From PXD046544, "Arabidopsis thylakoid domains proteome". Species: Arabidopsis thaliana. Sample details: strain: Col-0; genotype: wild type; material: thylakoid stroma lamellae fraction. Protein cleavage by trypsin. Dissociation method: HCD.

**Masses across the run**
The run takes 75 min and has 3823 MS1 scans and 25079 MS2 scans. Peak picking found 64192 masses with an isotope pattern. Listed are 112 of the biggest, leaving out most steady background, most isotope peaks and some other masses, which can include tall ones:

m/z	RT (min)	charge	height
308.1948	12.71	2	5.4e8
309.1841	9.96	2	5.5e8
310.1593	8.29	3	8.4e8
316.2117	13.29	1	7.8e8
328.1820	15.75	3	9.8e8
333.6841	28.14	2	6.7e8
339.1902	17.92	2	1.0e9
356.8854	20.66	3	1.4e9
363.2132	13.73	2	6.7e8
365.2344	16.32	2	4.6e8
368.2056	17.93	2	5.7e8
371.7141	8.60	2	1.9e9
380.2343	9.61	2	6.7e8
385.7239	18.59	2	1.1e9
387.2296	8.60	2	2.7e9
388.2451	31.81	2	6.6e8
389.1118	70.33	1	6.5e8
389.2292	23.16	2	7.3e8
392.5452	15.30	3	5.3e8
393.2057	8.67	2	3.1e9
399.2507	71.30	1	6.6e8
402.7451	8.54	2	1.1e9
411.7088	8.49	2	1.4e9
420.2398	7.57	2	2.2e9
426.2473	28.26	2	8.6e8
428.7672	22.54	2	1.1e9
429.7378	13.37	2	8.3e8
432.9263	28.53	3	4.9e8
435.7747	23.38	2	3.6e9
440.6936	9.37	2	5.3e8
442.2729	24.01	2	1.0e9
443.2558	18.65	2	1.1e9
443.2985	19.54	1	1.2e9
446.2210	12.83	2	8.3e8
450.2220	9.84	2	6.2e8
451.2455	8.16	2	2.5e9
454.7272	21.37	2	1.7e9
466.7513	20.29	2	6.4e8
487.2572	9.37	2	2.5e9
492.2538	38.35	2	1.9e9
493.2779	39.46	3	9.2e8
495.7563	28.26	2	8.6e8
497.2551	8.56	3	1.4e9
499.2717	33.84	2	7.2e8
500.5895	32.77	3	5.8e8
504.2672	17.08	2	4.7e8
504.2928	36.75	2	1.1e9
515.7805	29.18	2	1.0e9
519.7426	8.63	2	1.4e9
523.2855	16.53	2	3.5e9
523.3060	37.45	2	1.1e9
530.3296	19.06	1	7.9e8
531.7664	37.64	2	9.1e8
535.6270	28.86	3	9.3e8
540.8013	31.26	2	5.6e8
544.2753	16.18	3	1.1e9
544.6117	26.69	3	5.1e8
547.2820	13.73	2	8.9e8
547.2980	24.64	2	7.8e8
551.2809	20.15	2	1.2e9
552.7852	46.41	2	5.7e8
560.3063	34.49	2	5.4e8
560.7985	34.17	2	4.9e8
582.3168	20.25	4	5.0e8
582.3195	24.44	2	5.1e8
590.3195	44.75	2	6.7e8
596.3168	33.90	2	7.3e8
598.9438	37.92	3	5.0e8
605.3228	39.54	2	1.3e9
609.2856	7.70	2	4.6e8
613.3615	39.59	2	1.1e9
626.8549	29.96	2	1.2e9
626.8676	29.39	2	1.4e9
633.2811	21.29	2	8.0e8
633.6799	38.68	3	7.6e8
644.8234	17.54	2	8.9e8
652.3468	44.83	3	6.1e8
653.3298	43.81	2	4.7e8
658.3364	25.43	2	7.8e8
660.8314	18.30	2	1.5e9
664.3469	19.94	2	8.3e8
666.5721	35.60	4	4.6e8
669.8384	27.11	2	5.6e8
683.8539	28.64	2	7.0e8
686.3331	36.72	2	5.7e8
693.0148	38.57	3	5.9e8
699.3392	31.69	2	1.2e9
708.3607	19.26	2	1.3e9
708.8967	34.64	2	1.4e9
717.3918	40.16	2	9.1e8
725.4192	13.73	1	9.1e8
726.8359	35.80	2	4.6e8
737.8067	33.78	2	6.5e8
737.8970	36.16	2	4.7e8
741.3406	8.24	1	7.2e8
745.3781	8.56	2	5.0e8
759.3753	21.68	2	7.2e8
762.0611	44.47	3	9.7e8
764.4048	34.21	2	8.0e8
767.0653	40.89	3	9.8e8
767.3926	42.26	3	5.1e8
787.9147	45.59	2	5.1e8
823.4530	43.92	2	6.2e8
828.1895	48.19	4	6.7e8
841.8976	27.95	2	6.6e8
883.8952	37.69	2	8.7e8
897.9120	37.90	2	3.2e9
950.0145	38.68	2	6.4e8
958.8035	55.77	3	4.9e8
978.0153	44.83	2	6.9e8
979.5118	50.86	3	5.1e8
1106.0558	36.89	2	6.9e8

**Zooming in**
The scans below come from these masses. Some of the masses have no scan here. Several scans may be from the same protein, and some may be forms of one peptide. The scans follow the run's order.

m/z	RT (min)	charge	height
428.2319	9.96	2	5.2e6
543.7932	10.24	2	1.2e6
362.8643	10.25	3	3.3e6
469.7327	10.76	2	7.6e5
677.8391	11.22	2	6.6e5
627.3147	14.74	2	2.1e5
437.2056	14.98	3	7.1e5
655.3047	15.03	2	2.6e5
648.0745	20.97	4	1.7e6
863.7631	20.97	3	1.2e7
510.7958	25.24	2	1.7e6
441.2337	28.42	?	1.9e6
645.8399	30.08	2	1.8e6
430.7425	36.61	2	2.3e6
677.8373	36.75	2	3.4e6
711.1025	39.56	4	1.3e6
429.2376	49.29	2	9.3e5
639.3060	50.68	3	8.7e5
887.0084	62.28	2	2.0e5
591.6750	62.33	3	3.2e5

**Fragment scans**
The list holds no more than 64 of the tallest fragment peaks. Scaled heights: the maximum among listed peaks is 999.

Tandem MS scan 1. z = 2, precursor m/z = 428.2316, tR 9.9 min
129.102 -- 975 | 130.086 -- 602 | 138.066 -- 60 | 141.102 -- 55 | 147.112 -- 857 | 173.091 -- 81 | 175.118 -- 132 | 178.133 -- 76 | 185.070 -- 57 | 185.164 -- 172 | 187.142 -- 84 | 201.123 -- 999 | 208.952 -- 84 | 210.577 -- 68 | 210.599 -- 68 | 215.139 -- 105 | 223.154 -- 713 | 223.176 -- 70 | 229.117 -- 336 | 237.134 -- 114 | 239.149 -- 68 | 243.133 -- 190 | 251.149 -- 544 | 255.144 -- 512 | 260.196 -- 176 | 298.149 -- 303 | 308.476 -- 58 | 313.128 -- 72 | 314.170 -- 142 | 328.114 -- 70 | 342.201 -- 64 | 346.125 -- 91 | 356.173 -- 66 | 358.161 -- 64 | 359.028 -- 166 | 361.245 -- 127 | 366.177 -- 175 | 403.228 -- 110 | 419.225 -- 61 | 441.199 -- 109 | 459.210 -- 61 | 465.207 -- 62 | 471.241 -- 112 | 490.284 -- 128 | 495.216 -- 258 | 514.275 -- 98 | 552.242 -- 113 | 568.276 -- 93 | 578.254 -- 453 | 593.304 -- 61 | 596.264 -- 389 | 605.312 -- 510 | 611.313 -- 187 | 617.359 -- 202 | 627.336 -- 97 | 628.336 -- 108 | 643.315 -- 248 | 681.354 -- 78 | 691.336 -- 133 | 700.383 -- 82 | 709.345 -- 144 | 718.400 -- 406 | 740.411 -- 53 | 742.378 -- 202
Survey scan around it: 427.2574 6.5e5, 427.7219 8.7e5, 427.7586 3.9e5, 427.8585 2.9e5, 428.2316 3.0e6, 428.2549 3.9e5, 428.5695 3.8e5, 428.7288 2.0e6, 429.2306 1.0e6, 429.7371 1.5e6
Ions assigned: {"147.112": "y(1)", "260.196": "y(2)", "361.245": "y(3)", "490.284": "y(4)", "605.312": "y(5)", "718.400": "y(6)", "251.149": "b(2)", "366.177": "b(3)", "495.216": "b(4)", "596.264": "b(5)", "709.345": "b(6)", "129.102": "y(1)-H2O", "130.086": "y(1)-NH3", "237.134": "y(4)-NH3^2", "700.383": "y(6)-H2O", "578.254": "b(5)-H2O", "691.336": "b(6)-H2O", "223.154": "a(2)", "681.354": "a(6)", "419.225": "prec-H2O^2", "187.142": "TL-CO internal", "201.123": "ID-CO internal", "215.139": "TL internal", "229.117": "ID internal", "328.114": "DET-H2O internal", "346.125": "DET internal", "358.161": "IDE internal", "459.210": "IDET internal"}
ID: HIDETLK
Conf.: very high
Alternatives: n/a
Protein: Peroxiredoxin Q, chloroplastic (PRXQ, Q9LU86)

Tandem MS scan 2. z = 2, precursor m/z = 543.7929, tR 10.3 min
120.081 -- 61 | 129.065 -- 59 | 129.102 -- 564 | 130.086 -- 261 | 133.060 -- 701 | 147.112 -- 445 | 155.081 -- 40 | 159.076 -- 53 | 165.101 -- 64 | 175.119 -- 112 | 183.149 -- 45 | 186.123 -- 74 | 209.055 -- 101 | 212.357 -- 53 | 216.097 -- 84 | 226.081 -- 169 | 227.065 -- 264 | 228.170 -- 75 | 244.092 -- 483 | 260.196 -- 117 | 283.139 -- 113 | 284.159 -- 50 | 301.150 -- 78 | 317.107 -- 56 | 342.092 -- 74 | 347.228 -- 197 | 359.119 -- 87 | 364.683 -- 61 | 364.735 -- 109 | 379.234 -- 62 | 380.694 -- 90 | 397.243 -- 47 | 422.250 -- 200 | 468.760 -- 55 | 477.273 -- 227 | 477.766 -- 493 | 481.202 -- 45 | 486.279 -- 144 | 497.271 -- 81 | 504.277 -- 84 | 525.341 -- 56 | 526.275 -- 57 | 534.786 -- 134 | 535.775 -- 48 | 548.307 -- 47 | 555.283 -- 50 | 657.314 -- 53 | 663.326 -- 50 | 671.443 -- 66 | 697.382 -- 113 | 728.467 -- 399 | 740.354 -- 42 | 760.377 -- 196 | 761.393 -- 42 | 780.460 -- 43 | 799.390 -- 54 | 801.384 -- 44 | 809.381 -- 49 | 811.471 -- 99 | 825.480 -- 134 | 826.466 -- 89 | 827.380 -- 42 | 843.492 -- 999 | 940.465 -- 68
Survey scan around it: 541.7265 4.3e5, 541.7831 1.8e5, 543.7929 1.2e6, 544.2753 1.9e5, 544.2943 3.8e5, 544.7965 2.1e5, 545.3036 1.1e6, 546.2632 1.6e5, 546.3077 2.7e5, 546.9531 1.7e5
Ions assigned: {"147.112": "y(1)", "260.196": "y(2)", "347.228": "y(3)", "671.443": "y(6)", "728.467": "y(7)", "364.735": "y(7)^2", "843.492": "y(8)", "422.250": "y(8)^2", "486.279": "y(9)^2", "244.092": "b(2)", "359.119": "b(3)", "740.354": "b(7)", "827.380": "b(8)", "940.465": "b(9)", "129.102": "y(1)-H2O", "130.086": "y(1)-NH3", "525.341": "y(5)-H2O", "825.480": "y(8)-H2O", "826.466": "y(8)-NH3", "477.273": "y(9)-H2O^2", "477.766": "y(9)-NH3^2", "226.081": "b(2)-H2O", "227.065": "b(2)-NH3", "342.092": "b(3)-NH3", "809.381": "b(8)-H2O", "216.097": "a(2)", "799.390": "a(8)", "534.786": "prec-H2O^2", "186.123": "GK internal", "284.159": "PVS internal", "301.150": "N[+0.9840]GK internal", "397.243": "PVSL internal"}
ID: DQN[+0.9840]GKPVSLK
Conf.: very high
Alternatives: n/a
Protein: Peroxiredoxin Q, chloroplastic (PRXQ, Q9LU86)

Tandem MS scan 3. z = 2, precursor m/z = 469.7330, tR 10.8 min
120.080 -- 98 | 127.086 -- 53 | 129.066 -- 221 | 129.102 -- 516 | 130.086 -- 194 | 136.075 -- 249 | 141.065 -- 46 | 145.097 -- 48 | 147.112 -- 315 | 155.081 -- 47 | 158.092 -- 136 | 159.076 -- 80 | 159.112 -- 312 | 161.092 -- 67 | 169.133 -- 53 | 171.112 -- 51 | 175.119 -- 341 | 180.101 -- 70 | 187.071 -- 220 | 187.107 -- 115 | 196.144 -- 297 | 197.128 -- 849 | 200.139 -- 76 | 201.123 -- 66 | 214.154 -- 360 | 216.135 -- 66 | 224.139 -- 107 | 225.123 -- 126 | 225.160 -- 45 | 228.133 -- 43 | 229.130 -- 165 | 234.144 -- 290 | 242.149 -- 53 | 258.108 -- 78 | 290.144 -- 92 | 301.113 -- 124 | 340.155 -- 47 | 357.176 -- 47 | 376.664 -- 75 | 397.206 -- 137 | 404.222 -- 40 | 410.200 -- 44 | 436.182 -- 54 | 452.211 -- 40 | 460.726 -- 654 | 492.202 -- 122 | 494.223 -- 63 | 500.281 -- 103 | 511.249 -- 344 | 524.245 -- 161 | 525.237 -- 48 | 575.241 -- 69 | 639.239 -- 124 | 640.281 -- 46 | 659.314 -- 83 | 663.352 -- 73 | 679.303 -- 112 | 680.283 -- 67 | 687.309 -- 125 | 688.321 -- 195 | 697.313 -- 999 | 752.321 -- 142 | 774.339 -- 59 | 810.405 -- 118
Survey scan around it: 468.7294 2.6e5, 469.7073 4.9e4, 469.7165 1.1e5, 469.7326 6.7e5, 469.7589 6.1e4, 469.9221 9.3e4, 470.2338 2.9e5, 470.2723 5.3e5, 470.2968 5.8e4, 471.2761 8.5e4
Ions assigned: {"147.112": "y(1)", "234.144": "y(2)", "397.206": "y(3)", "511.249": "y(4)", "697.313": "y(6)", "242.149": "b(2)", "129.102": "y(1)-H2O", "130.086": "y(1)-NH3", "216.135": "y(2)-H2O", "494.223": "y(4)-NH3", "679.303": "y(6)-H2O", "680.283": "y(6)-NH3", "340.155": "y(6)-H2O^2", "224.139": "b(2)-H2O", "225.123": "b(2)-NH3", "410.200": "b(4)-H2O", "524.245": "b(5)-H2O", "687.309": "b(6)-H2O", "774.339": "b(7)-H2O", "214.154": "a(2)", "460.726": "prec-H2O^2", "159.076": "GE-CO internal", "171.112": "IG internal", "187.071": "GE internal", "301.113": "GEN internal", "136.075": "Y immonium"}
ID: QIGENYSK
Conf.: very high
Alternatives: n/a
Protein: Uncharacterized oxidoreductase At1g06690, chloroplastic (At1g06690, Q94A68)

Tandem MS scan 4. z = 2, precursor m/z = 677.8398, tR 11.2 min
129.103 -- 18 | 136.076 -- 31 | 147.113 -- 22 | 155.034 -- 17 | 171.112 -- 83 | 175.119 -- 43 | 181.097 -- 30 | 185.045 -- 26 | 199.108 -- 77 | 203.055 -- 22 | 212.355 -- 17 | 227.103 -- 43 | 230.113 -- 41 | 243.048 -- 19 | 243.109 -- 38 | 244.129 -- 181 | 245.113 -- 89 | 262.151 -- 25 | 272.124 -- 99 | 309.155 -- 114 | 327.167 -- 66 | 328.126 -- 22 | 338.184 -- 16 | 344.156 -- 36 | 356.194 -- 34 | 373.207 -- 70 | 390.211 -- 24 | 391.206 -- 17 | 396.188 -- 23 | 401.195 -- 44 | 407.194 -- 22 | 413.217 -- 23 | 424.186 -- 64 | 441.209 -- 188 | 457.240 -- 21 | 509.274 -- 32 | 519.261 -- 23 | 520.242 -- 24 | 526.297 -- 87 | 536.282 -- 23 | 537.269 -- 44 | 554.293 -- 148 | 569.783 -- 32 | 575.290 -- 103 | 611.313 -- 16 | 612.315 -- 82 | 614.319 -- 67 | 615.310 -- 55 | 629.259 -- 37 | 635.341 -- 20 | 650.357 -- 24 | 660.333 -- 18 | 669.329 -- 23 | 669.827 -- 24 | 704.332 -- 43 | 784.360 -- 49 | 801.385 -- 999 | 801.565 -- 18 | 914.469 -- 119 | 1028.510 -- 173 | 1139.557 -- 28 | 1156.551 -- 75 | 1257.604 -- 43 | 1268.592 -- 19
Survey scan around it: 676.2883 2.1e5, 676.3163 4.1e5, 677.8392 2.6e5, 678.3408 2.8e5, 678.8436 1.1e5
Ions assigned: {"175.119": "y(1)", "262.151": "y(2)", "390.211": "y(3)", "575.290": "y(5)", "704.332": "y(6)", "801.385": "y(7)", "401.195": "y(7)^2", "914.469": "y(8)", "1028.510": "y(9)", "199.108": "b(2)", "327.167": "b(3)", "441.209": "b(4)", "554.293": "b(5)", "344.156": "y(6)-NH3^2", "784.360": "y(7)-NH3", "569.783": "y(10)-H2O^2", "181.097": "b(2)-H2O", "309.155": "b(3)-H2O", "424.186": "b(4)-NH3", "536.282": "b(5)-H2O", "537.269": "b(5)-NH3", "171.112": "a(2)", "413.217": "a(4)", "526.297": "a(5)", "669.329": "prec-NH3^2", "227.103": "PE internal", "230.113": "TQ internal", "243.109": "QN internal", "356.194": "QNL internal", "457.240": "TQNL internal", "669.827": "prec-NH3^2 M+1"}
ID: PTQNLPEGQQSR
Conf.: very high
Alternatives: n/a
Protein: Rhodanese-like domain-containing protein 14, chloroplastic (At4g27700, Q94A65)

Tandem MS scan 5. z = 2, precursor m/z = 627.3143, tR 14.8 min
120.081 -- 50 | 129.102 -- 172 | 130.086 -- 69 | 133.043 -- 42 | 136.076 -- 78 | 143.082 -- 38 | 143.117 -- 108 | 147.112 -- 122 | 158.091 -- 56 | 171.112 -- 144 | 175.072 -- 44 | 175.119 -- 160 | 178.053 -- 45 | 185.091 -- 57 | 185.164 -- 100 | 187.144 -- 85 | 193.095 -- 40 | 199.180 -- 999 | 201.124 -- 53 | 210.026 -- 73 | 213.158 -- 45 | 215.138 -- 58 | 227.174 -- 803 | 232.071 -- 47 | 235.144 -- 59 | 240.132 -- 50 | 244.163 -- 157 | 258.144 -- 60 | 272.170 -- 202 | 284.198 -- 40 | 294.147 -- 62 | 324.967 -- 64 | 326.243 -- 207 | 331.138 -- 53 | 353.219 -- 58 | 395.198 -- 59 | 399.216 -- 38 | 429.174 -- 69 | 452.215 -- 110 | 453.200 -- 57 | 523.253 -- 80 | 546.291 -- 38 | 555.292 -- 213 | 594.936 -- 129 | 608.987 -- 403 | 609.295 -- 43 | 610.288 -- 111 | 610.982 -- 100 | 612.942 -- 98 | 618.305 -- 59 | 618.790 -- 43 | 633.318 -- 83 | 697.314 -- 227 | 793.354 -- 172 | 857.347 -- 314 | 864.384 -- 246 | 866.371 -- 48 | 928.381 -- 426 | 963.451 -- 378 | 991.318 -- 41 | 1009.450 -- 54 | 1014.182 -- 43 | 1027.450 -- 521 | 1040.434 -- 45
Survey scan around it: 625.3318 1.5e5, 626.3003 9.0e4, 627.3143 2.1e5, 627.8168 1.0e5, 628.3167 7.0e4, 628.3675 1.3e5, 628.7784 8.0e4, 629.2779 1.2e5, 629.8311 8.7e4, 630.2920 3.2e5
Ions assigned: {"147.112": "y(1)", "294.147": "y(2)", "395.198": "y(3)", "452.215": "y(4)", "523.253": "y(5)", "610.288": "y(6)", "697.314": "y(7)", "857.347": "y(8)", "429.174": "y(8)^2", "928.381": "y(9)", "1027.450": "y(10)", "227.174": "b(2)", "326.243": "b(3)", "129.102": "y(1)-H2O", "130.086": "y(1)-NH3", "633.318": "y(7)-CH4SO", "864.384": "y(9)-CH4SO", "963.451": "y(10)-CH4SO", "1009.450": "y(10)-H2O", "199.180": "a(2)", "618.305": "prec-H2O^2", "143.117": "VA-CO internal", "171.112": "VA internal", "175.072": "SS internal", "185.164": "IV-CO internal", "213.158": "IV internal", "284.198": "IVA internal", "133.043": "C(cam) immonium"}
ID: IIVAC[+57.0215]SSAGTM[+15.9949]K
Conf.: very high
Alternatives: n/a
Protein: Rhodanese-like domain-containing protein 14, chloroplastic (At4g27700, Q94A65)

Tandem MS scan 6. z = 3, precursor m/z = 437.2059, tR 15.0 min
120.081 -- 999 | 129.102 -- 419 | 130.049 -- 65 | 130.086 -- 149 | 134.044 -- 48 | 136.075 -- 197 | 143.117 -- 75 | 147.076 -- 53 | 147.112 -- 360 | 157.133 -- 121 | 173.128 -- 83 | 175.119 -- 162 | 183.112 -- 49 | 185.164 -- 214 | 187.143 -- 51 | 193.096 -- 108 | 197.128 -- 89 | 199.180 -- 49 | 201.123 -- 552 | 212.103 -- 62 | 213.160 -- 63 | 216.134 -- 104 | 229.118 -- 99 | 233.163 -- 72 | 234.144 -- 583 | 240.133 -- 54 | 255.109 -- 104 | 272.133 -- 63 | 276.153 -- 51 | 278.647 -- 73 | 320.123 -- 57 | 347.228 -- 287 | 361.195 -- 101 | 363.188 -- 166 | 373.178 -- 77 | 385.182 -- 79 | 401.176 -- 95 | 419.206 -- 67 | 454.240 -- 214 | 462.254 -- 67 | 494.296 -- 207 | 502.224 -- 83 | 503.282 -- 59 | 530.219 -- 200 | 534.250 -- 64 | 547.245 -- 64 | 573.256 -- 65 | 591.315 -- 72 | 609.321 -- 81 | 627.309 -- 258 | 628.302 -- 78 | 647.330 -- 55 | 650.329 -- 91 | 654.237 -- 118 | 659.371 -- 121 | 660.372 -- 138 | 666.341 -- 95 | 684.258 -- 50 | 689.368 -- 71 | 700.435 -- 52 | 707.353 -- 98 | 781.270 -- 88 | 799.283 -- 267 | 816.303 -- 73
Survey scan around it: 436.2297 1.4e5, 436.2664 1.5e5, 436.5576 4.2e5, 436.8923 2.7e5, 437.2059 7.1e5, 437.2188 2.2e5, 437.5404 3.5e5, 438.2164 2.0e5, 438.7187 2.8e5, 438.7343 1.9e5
Ions assigned: {"147.112": "y(1)", "234.144": "y(2)", "347.228": "y(3)", "494.296": "y(4)", "609.321": "y(5)", "666.341": "y(6)", "272.133": "b(2)", "401.176": "b(3)", "530.219": "b(4)", "816.303": "b(7)", "129.102": "y(1)-H2O", "130.086": "y(1)-NH3", "216.134": "y(2)-H2O", "591.315": "y(5)-H2O", "255.109": "b(2)-NH3", "684.258": "b(6)-NH3", "799.283": "b(7)-NH3", "373.178": "a(3)", "502.224": "a(4)", "173.128": "IS-CO internal", "183.112": "IS-H2O internal", "201.123": "IS internal", "320.123": "GDF internal", "120.081": "F immonium"}
ID: DREENGDFISK
Conf.: very high
Alternatives: n/a
Protein: Uncharacterized protein (Q9FMR8)

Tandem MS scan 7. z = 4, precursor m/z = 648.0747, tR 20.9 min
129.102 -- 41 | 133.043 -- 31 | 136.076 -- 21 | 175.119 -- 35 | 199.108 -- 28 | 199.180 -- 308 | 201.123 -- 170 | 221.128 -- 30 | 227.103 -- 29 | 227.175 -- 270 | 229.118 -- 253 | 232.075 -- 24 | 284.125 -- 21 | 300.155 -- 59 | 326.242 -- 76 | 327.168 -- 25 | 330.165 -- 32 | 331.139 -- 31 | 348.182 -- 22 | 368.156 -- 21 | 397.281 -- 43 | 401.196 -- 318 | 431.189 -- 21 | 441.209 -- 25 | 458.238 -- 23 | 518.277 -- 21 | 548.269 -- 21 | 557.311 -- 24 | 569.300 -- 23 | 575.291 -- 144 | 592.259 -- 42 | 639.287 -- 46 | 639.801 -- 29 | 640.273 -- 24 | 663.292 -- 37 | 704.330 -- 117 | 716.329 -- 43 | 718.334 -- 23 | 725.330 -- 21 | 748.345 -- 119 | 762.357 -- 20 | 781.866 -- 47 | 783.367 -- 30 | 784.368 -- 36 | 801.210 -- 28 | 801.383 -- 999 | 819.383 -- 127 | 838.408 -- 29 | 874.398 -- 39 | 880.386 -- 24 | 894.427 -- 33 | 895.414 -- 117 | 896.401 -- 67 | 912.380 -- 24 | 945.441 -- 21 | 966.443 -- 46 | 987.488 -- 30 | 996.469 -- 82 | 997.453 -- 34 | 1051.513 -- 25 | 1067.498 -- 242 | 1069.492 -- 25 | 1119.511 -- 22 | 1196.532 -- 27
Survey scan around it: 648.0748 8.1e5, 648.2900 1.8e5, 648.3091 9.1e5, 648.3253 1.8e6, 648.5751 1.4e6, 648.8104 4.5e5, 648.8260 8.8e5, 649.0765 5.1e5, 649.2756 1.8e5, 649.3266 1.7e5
Compared with scan 4, the neutral mass is about 1234.60 Da heavier. The peaks in common include that scan's y(1), y(5), y(6), y(7) and y(7)^2.
Ions assigned: {"175.119": "y(1)", "575.291": "y(5)", "704.330": "y(6)", "801.383": "y(7)", "401.196": "y(7)^2", "894.427": "y(16)^2", "227.175": "b(2)", "326.242": "b(3)", "397.281": "b(4)", "557.311": "b(5)", "838.408": "b(16)^2", "783.367": "y(7)-H2O", "199.180": "a(2)", "199.108": "PT internal", "227.103": "PE internal", "232.075": "AC[+57.0215] internal", "284.125": "PEG internal", "327.168": "PTQ internal", "441.209": "PTQN internal", "133.043": "C(cam) immonium"}
ID: IIVAC[+57.0215]SSAGTM[+15.9949]KPTQNLPEGQQSR
Conf.: high
Alternatives: n/a
Protein: Rhodanese-like domain-containing protein 14, chloroplastic (At4g27700, Q94A65)

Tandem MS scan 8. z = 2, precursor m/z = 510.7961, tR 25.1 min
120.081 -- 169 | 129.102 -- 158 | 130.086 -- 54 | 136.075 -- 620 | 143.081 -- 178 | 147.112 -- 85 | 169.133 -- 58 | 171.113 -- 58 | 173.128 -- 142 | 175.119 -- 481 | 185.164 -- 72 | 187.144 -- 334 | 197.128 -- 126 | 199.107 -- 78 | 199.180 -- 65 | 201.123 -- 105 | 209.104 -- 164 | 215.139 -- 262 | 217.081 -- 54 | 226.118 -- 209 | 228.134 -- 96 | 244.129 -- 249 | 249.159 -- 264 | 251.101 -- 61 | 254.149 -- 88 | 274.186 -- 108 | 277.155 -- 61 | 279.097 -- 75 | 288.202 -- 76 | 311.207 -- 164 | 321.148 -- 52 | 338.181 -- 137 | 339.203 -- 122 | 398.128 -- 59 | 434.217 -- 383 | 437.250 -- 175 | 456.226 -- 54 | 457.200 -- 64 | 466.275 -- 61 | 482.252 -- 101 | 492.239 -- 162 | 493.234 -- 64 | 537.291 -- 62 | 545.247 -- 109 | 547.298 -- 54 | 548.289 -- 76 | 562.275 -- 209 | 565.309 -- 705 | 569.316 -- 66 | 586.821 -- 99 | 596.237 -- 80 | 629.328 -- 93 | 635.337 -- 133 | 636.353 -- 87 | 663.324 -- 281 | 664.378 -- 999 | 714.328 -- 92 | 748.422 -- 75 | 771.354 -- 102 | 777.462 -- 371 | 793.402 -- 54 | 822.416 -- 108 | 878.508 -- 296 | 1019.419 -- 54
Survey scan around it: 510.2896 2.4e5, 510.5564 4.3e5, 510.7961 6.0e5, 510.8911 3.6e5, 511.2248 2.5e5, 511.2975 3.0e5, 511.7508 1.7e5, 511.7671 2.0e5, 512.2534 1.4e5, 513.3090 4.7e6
Ions assigned: {"175.119": "y(1)", "338.181": "y(2)", "437.250": "y(3)", "565.309": "y(4)", "664.378": "y(5)", "777.462": "y(6)", "878.508": "y(7)", "143.081": "b(2)", "244.129": "b(3)", "547.298": "y(4)-H2O", "466.275": "y(8)-H2O^2", "226.118": "b(3)-H2O", "339.203": "b(4)-H2O", "187.144": "TL-CO internal", "197.128": "TL-H2O internal", "215.139": "TL internal", "228.134": "VQ internal", "136.075": "Y immonium"}
ID: AATLVQVYR
Conf.: very high
Alternatives: n/a
Protein: Uncharacterized protein (Q9FMR8)

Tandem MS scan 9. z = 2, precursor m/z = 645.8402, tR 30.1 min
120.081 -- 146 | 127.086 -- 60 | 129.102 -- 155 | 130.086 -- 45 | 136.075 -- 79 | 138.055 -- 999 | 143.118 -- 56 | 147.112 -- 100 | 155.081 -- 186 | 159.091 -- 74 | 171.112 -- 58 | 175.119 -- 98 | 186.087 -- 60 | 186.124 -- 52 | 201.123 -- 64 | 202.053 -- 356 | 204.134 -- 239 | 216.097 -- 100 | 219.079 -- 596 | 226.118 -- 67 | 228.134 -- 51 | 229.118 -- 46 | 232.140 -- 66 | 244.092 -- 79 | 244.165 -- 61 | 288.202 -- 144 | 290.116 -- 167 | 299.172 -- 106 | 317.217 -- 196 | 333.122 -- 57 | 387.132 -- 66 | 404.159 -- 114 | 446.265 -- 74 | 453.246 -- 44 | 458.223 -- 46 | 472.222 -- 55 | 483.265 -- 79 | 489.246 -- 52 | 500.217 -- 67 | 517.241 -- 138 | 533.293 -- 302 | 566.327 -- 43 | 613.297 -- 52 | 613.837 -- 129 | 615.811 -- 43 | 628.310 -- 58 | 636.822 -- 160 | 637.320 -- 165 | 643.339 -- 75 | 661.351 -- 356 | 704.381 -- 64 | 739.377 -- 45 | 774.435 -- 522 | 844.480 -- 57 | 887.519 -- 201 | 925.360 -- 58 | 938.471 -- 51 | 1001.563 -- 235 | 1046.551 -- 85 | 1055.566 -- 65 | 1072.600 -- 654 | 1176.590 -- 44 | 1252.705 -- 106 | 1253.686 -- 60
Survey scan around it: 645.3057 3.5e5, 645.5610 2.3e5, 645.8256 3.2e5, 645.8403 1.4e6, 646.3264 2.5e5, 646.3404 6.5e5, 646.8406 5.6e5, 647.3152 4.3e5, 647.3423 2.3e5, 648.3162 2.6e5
Ions assigned: {"147.112": "y(1)", "204.134": "y(2)", "317.217": "y(3)", "446.265": "y(4)", "533.293": "y(5)", "661.351": "y(6)", "774.435": "y(7)", "887.519": "y(8)", "1001.563": "y(9)", "1072.600": "y(10)", "219.079": "b(2)", "290.116": "b(3)", "404.159": "b(4)", "517.241": "b(5)", "129.102": "y(1)-H2O", "130.086": "y(1)-NH3", "186.124": "y(2)-H2O", "643.339": "y(6)-H2O", "1055.566": "y(10)-NH3", "155.081": "b(2)-CH4SO", "226.118": "b(3)-CH4SO", "387.132": "b(4)-NH3", "453.246": "b(5)-CH4SO", "500.217": "b(5)-NH3", "566.327": "b(6)-CH4SO", "613.297": "b(6)-NH3", "489.246": "a(5)", "613.837": "prec-CH4SO^2", "637.320": "prec-NH3^2", "143.118": "LG-CO internal", "171.112": "LG internal", "186.087": "AN internal", "216.097": "QS internal", "228.134": "NL internal", "299.172": "ANL internal", "333.122": "M[+15.9949]AN internal", "458.223": "IQSE internal"}
ID: AM[+15.9949]ANLIQSELGK
Conf.: very high
Alternatives: n/a
Protein: Ferrochelatase-2, chloroplastic (FC2, O04921)

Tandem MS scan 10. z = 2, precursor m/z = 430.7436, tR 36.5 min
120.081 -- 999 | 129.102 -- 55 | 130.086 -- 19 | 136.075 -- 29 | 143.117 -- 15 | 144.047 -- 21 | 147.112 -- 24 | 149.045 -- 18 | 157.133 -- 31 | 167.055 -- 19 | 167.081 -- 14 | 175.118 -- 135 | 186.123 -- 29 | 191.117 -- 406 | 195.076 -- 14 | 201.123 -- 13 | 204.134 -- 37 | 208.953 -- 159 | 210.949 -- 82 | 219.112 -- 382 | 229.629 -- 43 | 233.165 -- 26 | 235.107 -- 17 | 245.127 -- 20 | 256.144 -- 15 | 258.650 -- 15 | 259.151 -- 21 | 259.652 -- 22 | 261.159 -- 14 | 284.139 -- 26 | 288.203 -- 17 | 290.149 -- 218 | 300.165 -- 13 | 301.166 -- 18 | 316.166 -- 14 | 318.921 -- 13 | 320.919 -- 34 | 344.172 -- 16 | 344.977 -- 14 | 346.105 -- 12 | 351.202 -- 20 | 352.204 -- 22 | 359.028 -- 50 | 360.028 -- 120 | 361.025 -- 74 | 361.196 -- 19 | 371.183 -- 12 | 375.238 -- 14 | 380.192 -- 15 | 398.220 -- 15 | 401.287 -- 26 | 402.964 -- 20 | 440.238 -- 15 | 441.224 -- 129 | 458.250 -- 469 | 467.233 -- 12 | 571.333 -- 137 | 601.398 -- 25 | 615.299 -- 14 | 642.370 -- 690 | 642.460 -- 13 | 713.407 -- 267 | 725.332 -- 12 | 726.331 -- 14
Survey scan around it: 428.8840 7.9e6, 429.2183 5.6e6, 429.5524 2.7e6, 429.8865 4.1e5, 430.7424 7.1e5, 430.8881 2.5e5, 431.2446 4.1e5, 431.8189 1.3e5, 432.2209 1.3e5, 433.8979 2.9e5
Ions assigned: {"175.118": "y(1)", "361.196": "y(2)", "458.250": "y(3)", "571.333": "y(4)", "642.370": "y(5)", "713.407": "y(6)", "219.112": "b(2)", "290.149": "b(3)", "344.172": "y(2)-NH3", "440.238": "y(3)-H2O", "441.224": "y(3)-NH3", "191.117": "a(2)", "256.144": "PW-CO internal", "284.139": "PW internal", "120.081": "F immonium"}
ID: FAALPWR
Conf.: very high
Alternatives: n/a
Protein: Uncharacterized oxidoreductase At1g06690, chloroplastic (At1g06690, Q94A68)

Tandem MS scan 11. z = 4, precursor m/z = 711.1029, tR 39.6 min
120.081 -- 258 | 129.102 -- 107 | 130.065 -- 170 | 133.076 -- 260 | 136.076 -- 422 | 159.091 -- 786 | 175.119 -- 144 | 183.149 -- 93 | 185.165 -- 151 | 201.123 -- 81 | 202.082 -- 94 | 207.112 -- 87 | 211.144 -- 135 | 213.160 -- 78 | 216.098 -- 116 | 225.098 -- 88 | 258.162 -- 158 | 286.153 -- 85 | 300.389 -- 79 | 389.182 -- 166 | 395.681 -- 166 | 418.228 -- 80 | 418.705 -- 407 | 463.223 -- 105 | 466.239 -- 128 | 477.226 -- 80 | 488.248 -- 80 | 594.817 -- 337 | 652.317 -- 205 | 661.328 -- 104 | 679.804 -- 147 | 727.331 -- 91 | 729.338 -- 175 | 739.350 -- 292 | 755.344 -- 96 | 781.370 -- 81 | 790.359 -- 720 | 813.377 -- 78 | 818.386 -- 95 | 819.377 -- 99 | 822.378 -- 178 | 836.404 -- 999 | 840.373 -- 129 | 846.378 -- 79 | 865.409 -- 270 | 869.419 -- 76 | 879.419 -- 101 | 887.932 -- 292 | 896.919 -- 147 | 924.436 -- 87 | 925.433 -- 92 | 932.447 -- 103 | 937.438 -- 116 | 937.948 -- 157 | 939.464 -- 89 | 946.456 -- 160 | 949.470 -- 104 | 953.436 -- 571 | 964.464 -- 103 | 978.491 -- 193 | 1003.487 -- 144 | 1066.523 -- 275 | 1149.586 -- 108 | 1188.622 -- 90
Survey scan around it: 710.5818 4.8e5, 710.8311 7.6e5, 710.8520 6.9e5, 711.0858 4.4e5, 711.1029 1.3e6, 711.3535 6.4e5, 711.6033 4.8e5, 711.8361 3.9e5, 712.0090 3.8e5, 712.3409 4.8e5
Ions assigned: {"175.119": "y(1)", "466.239": "y(3)", "652.317": "y(4)", "739.350": "y(5)", "836.404": "y(6)", "418.705": "y(6)^2", "949.470": "y(7)", "1149.586": "y(9)", "781.370": "y(12)^2", "887.932": "y(14)^2", "661.328": "b(5)", "790.359": "b(6)", "953.436": "b(7)", "477.226": "b(7)^2", "1066.523": "b(8)", "896.919": "b(14)^2", "946.456": "b(15)^2", "286.153": "y(2)-NH3", "818.386": "y(6)-H2O", "819.377": "y(6)-NH3", "932.447": "y(7)-NH3", "879.419": "y(14)-NH3^2", "937.438": "b(15)-H2O^2", "937.948": "b(15)-NH3^2", "925.433": "a(7)", "183.149": "IP-CO internal", "185.165": "LV-CO internal", "201.123": "TV internal", "211.144": "IP internal", "213.160": "LV internal", "120.081": "F immonium", "136.076": "Y immonium", "159.091": "W immonium"}
ID: IFREDEYLVNM[+15.9949]QHTVIPSWYQR picked at isotope +1
Conf.: high
Alternatives: IFREDEYLVNMQH[+15.9949]TVIPSWYQR picked at isotope +1 (very low)
The doubt is over which residue is modified.
Protein: Ferrochelatase-2, chloroplastic (FC2, O04921)

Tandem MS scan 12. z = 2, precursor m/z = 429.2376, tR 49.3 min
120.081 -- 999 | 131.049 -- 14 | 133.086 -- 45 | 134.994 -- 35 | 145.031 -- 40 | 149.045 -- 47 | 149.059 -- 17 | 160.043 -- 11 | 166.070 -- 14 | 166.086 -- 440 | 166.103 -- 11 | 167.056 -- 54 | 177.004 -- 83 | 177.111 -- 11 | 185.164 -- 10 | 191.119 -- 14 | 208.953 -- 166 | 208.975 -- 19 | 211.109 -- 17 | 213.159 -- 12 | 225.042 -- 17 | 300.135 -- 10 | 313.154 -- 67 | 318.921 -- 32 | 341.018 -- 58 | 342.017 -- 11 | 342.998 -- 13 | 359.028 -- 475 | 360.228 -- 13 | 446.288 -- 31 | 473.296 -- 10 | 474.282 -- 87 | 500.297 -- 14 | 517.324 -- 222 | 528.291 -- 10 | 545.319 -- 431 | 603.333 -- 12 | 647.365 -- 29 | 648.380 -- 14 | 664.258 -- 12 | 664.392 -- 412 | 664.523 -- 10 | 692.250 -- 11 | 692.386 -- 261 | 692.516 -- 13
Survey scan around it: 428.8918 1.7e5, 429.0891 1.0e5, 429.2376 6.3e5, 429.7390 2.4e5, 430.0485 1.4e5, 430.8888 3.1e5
Ions assigned: {"166.086": "y(1)", "313.154": "y(2)", "474.282": "b(4)", "545.319": "b(5)", "692.386": "b(6)", "528.291": "b(5)-NH3", "446.288": "a(4)", "517.324": "a(5)", "664.392": "a(6)", "120.081": "F immonium"}
ID: RLGFAFF
Conf.: moderate
Alternatives: n/a
Protein: Rhodanese-like domain-containing protein 14, chloroplastic (At4g27700, Q94A65), if the peptide is right

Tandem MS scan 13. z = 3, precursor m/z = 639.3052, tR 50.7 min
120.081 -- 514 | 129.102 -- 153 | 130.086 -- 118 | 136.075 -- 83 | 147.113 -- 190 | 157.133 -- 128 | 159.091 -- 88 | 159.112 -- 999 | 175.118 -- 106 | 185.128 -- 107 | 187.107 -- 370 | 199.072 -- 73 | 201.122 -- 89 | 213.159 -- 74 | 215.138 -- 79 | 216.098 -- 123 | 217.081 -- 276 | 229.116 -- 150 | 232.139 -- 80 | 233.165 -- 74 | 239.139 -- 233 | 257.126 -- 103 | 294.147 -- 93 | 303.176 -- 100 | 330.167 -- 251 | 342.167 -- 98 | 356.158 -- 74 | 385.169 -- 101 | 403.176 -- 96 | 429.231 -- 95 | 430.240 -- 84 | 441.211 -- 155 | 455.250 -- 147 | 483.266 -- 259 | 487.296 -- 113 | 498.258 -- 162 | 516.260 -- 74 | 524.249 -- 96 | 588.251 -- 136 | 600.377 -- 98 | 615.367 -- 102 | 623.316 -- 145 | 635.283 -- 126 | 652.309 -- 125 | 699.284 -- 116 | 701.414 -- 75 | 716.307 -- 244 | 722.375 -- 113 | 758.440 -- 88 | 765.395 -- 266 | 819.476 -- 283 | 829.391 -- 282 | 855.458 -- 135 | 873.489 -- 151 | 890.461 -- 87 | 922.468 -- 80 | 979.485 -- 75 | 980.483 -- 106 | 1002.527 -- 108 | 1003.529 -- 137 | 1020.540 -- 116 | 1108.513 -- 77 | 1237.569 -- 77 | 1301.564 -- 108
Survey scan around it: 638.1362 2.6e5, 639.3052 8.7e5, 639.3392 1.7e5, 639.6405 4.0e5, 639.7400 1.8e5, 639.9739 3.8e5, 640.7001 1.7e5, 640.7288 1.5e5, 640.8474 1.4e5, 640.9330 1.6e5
Ions assigned: {"147.113": "y(1)", "294.147": "y(2)", "441.211": "y(3)", "588.251": "y(4)", "716.307": "y(5)", "829.391": "y(6)", "1301.564": "y(10)", "187.107": "b(2)", "403.176": "b(4)", "516.260": "b(5)", "129.102": "y(1)-H2O", "130.086": "y(1)-NH3", "524.249": "y(4)-CH4SO", "652.309": "y(5)-CH4SO", "699.284": "y(5)-NH3", "765.395": "y(6)-CH4SO", "979.485": "y(8)-CH4SO", "1237.569": "y(10)-CH4SO", "385.169": "b(4)-H2O", "498.258": "b(5)-H2O", "159.112": "a(2)", "330.167": "SEL internal", "429.231": "VSEL internal", "120.081": "F immonium"}
ID: SVSELVEEDVLQM[+15.9949]FM[+15.9949]K
Conf.: very high
Alternatives: n/a
Protein: Uncharacterized protein (Q9FMR8)

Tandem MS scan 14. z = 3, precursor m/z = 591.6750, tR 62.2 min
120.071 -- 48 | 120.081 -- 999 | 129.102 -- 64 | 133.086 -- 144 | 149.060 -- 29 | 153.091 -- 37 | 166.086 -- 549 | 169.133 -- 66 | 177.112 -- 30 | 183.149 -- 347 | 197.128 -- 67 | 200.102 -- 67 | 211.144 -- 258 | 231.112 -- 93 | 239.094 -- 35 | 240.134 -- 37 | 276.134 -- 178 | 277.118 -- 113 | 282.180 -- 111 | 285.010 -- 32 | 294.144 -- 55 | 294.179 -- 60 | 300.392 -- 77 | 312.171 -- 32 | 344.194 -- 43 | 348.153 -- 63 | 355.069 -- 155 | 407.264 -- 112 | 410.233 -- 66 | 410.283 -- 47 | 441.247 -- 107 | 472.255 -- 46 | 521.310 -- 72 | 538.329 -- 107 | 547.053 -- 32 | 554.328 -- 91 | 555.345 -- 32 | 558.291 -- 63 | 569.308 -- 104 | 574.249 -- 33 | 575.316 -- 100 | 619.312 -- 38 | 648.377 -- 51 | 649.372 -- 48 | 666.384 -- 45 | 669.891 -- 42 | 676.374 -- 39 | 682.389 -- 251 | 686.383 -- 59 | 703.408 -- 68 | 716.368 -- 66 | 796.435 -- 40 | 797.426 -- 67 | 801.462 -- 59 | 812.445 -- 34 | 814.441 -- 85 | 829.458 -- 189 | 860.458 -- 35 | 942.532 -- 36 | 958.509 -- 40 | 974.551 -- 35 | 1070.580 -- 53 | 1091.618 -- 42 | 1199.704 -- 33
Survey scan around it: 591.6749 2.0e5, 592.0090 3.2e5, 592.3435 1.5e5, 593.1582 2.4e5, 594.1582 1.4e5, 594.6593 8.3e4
Ions assigned: {"166.086": "y(1)", "294.144": "y(2)", "575.316": "y(5)", "703.408": "y(6)", "1091.618": "y(9)", "211.144": "b(2)", "407.264": "b(4)", "554.328": "b(5)", "682.389": "b(6)", "829.458": "b(7)", "942.532": "b(8)", "648.377": "b(11)^2", "276.134": "y(2)-H2O", "277.118": "y(2)-NH3", "348.153": "y(3)-NH3", "558.291": "y(5)-NH3", "686.383": "y(6)-NH3", "814.441": "y(7)-NH3", "183.149": "a(2)", "801.462": "a(7)", "169.133": "PV-CO internal", "197.128": "PV internal", "200.102": "AQ internal", "282.180": "PLA internal", "294.179": "PPV internal", "344.194": "PVF internal", "441.247": "PPVF internal", "472.255": "PVFQ internal", "569.308": "PPVFQ internal", "120.081": "F immonium"}
ID: LPPVFQFLQKPLAQF
Conf.: very high
Alternatives: n/a
Protein: Ferrochelatase-2, chloroplastic (FC2, O04921)

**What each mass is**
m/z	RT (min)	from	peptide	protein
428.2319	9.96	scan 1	HIDETLK	PRXQ
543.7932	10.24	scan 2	DQN[+0.9840]GKPVSLK	PRXQ
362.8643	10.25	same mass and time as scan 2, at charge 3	DQN[+0.9840]GKPVSLK	PRXQ
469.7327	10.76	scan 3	QIGENYSK	At1g06690
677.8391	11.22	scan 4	PTQNLPEGQQSR	At4g27700
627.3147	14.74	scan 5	IIVAC[+57.0215]SSAGTM[+15.9949]K	At4g27700
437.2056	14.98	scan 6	DREENGDFISK	Uncharacterized protein (Q9FMR8)
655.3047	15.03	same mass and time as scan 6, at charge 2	DREENGDFISK	Uncharacterized protein (Q9FMR8)
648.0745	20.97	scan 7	IIVAC[+57.0215]SSAGTM[+15.9949]KPTQNLPEGQQSR	At4g27700
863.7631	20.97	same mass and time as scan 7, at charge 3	IIVAC[+57.0215]SSAGTM[+15.9949]KPTQNLPEGQQSR	At4g27700
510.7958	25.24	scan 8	AATLVQVYR	Uncharacterized protein (Q9FMR8)
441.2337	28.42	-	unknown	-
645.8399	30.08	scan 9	AM[+15.9949]ANLIQSELGK	FC2
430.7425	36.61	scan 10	FAALPWR	At1g06690
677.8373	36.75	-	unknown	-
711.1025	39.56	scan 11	IFREDEYLVNM[+15.9949]QHTVIPSWYQR picked at isotope +1 (site uncertain)	FC2
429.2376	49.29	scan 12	RLGFAFF (uncertain)	At4g27700, if the peptide is right
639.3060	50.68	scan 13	SVSELVEEDVLQM[+15.9949]FM[+15.9949]K	Uncharacterized protein (Q9FMR8)
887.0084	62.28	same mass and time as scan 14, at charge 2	LPPVFQFLQKPLAQF	FC2
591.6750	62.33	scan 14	LPPVFQFLQKPLAQF	FC2

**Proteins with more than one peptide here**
- Scans 1 and 2: 2 peptides of Peroxiredoxin Q, chloroplastic (PRXQ, Q9LU86). These scans cover residues 82-91 and 205-211 of its 216 residues.
- Scans 3 and 10: 2 peptides of Uncharacterized oxidoreductase At1g06690, chloroplastic (At1g06690, Q94A68). These scans cover residues 145-151 and 305-312 of its 377 residues.
- Scans 4, 5 and 7: 3 peptides of Rhodanese-like domain-containing protein 14, chloroplastic (At4g27700, Q94A65). These scans cover residues 162-185 of its 224 residues. Scan 12 may belong here too.
- Scans 6, 8 and 13: 3 peptides of Uncharacterized protein (Q9FMR8). These scans cover residues 50-76 and 285-293 of its 306 residues.
- Scans 9, 11 and 14: 3 peptides of Ferrochelatase-2, chloroplastic (FC2, O04921). These scans cover residues 133-147, 243-264 and 270-281 of its 512 residues.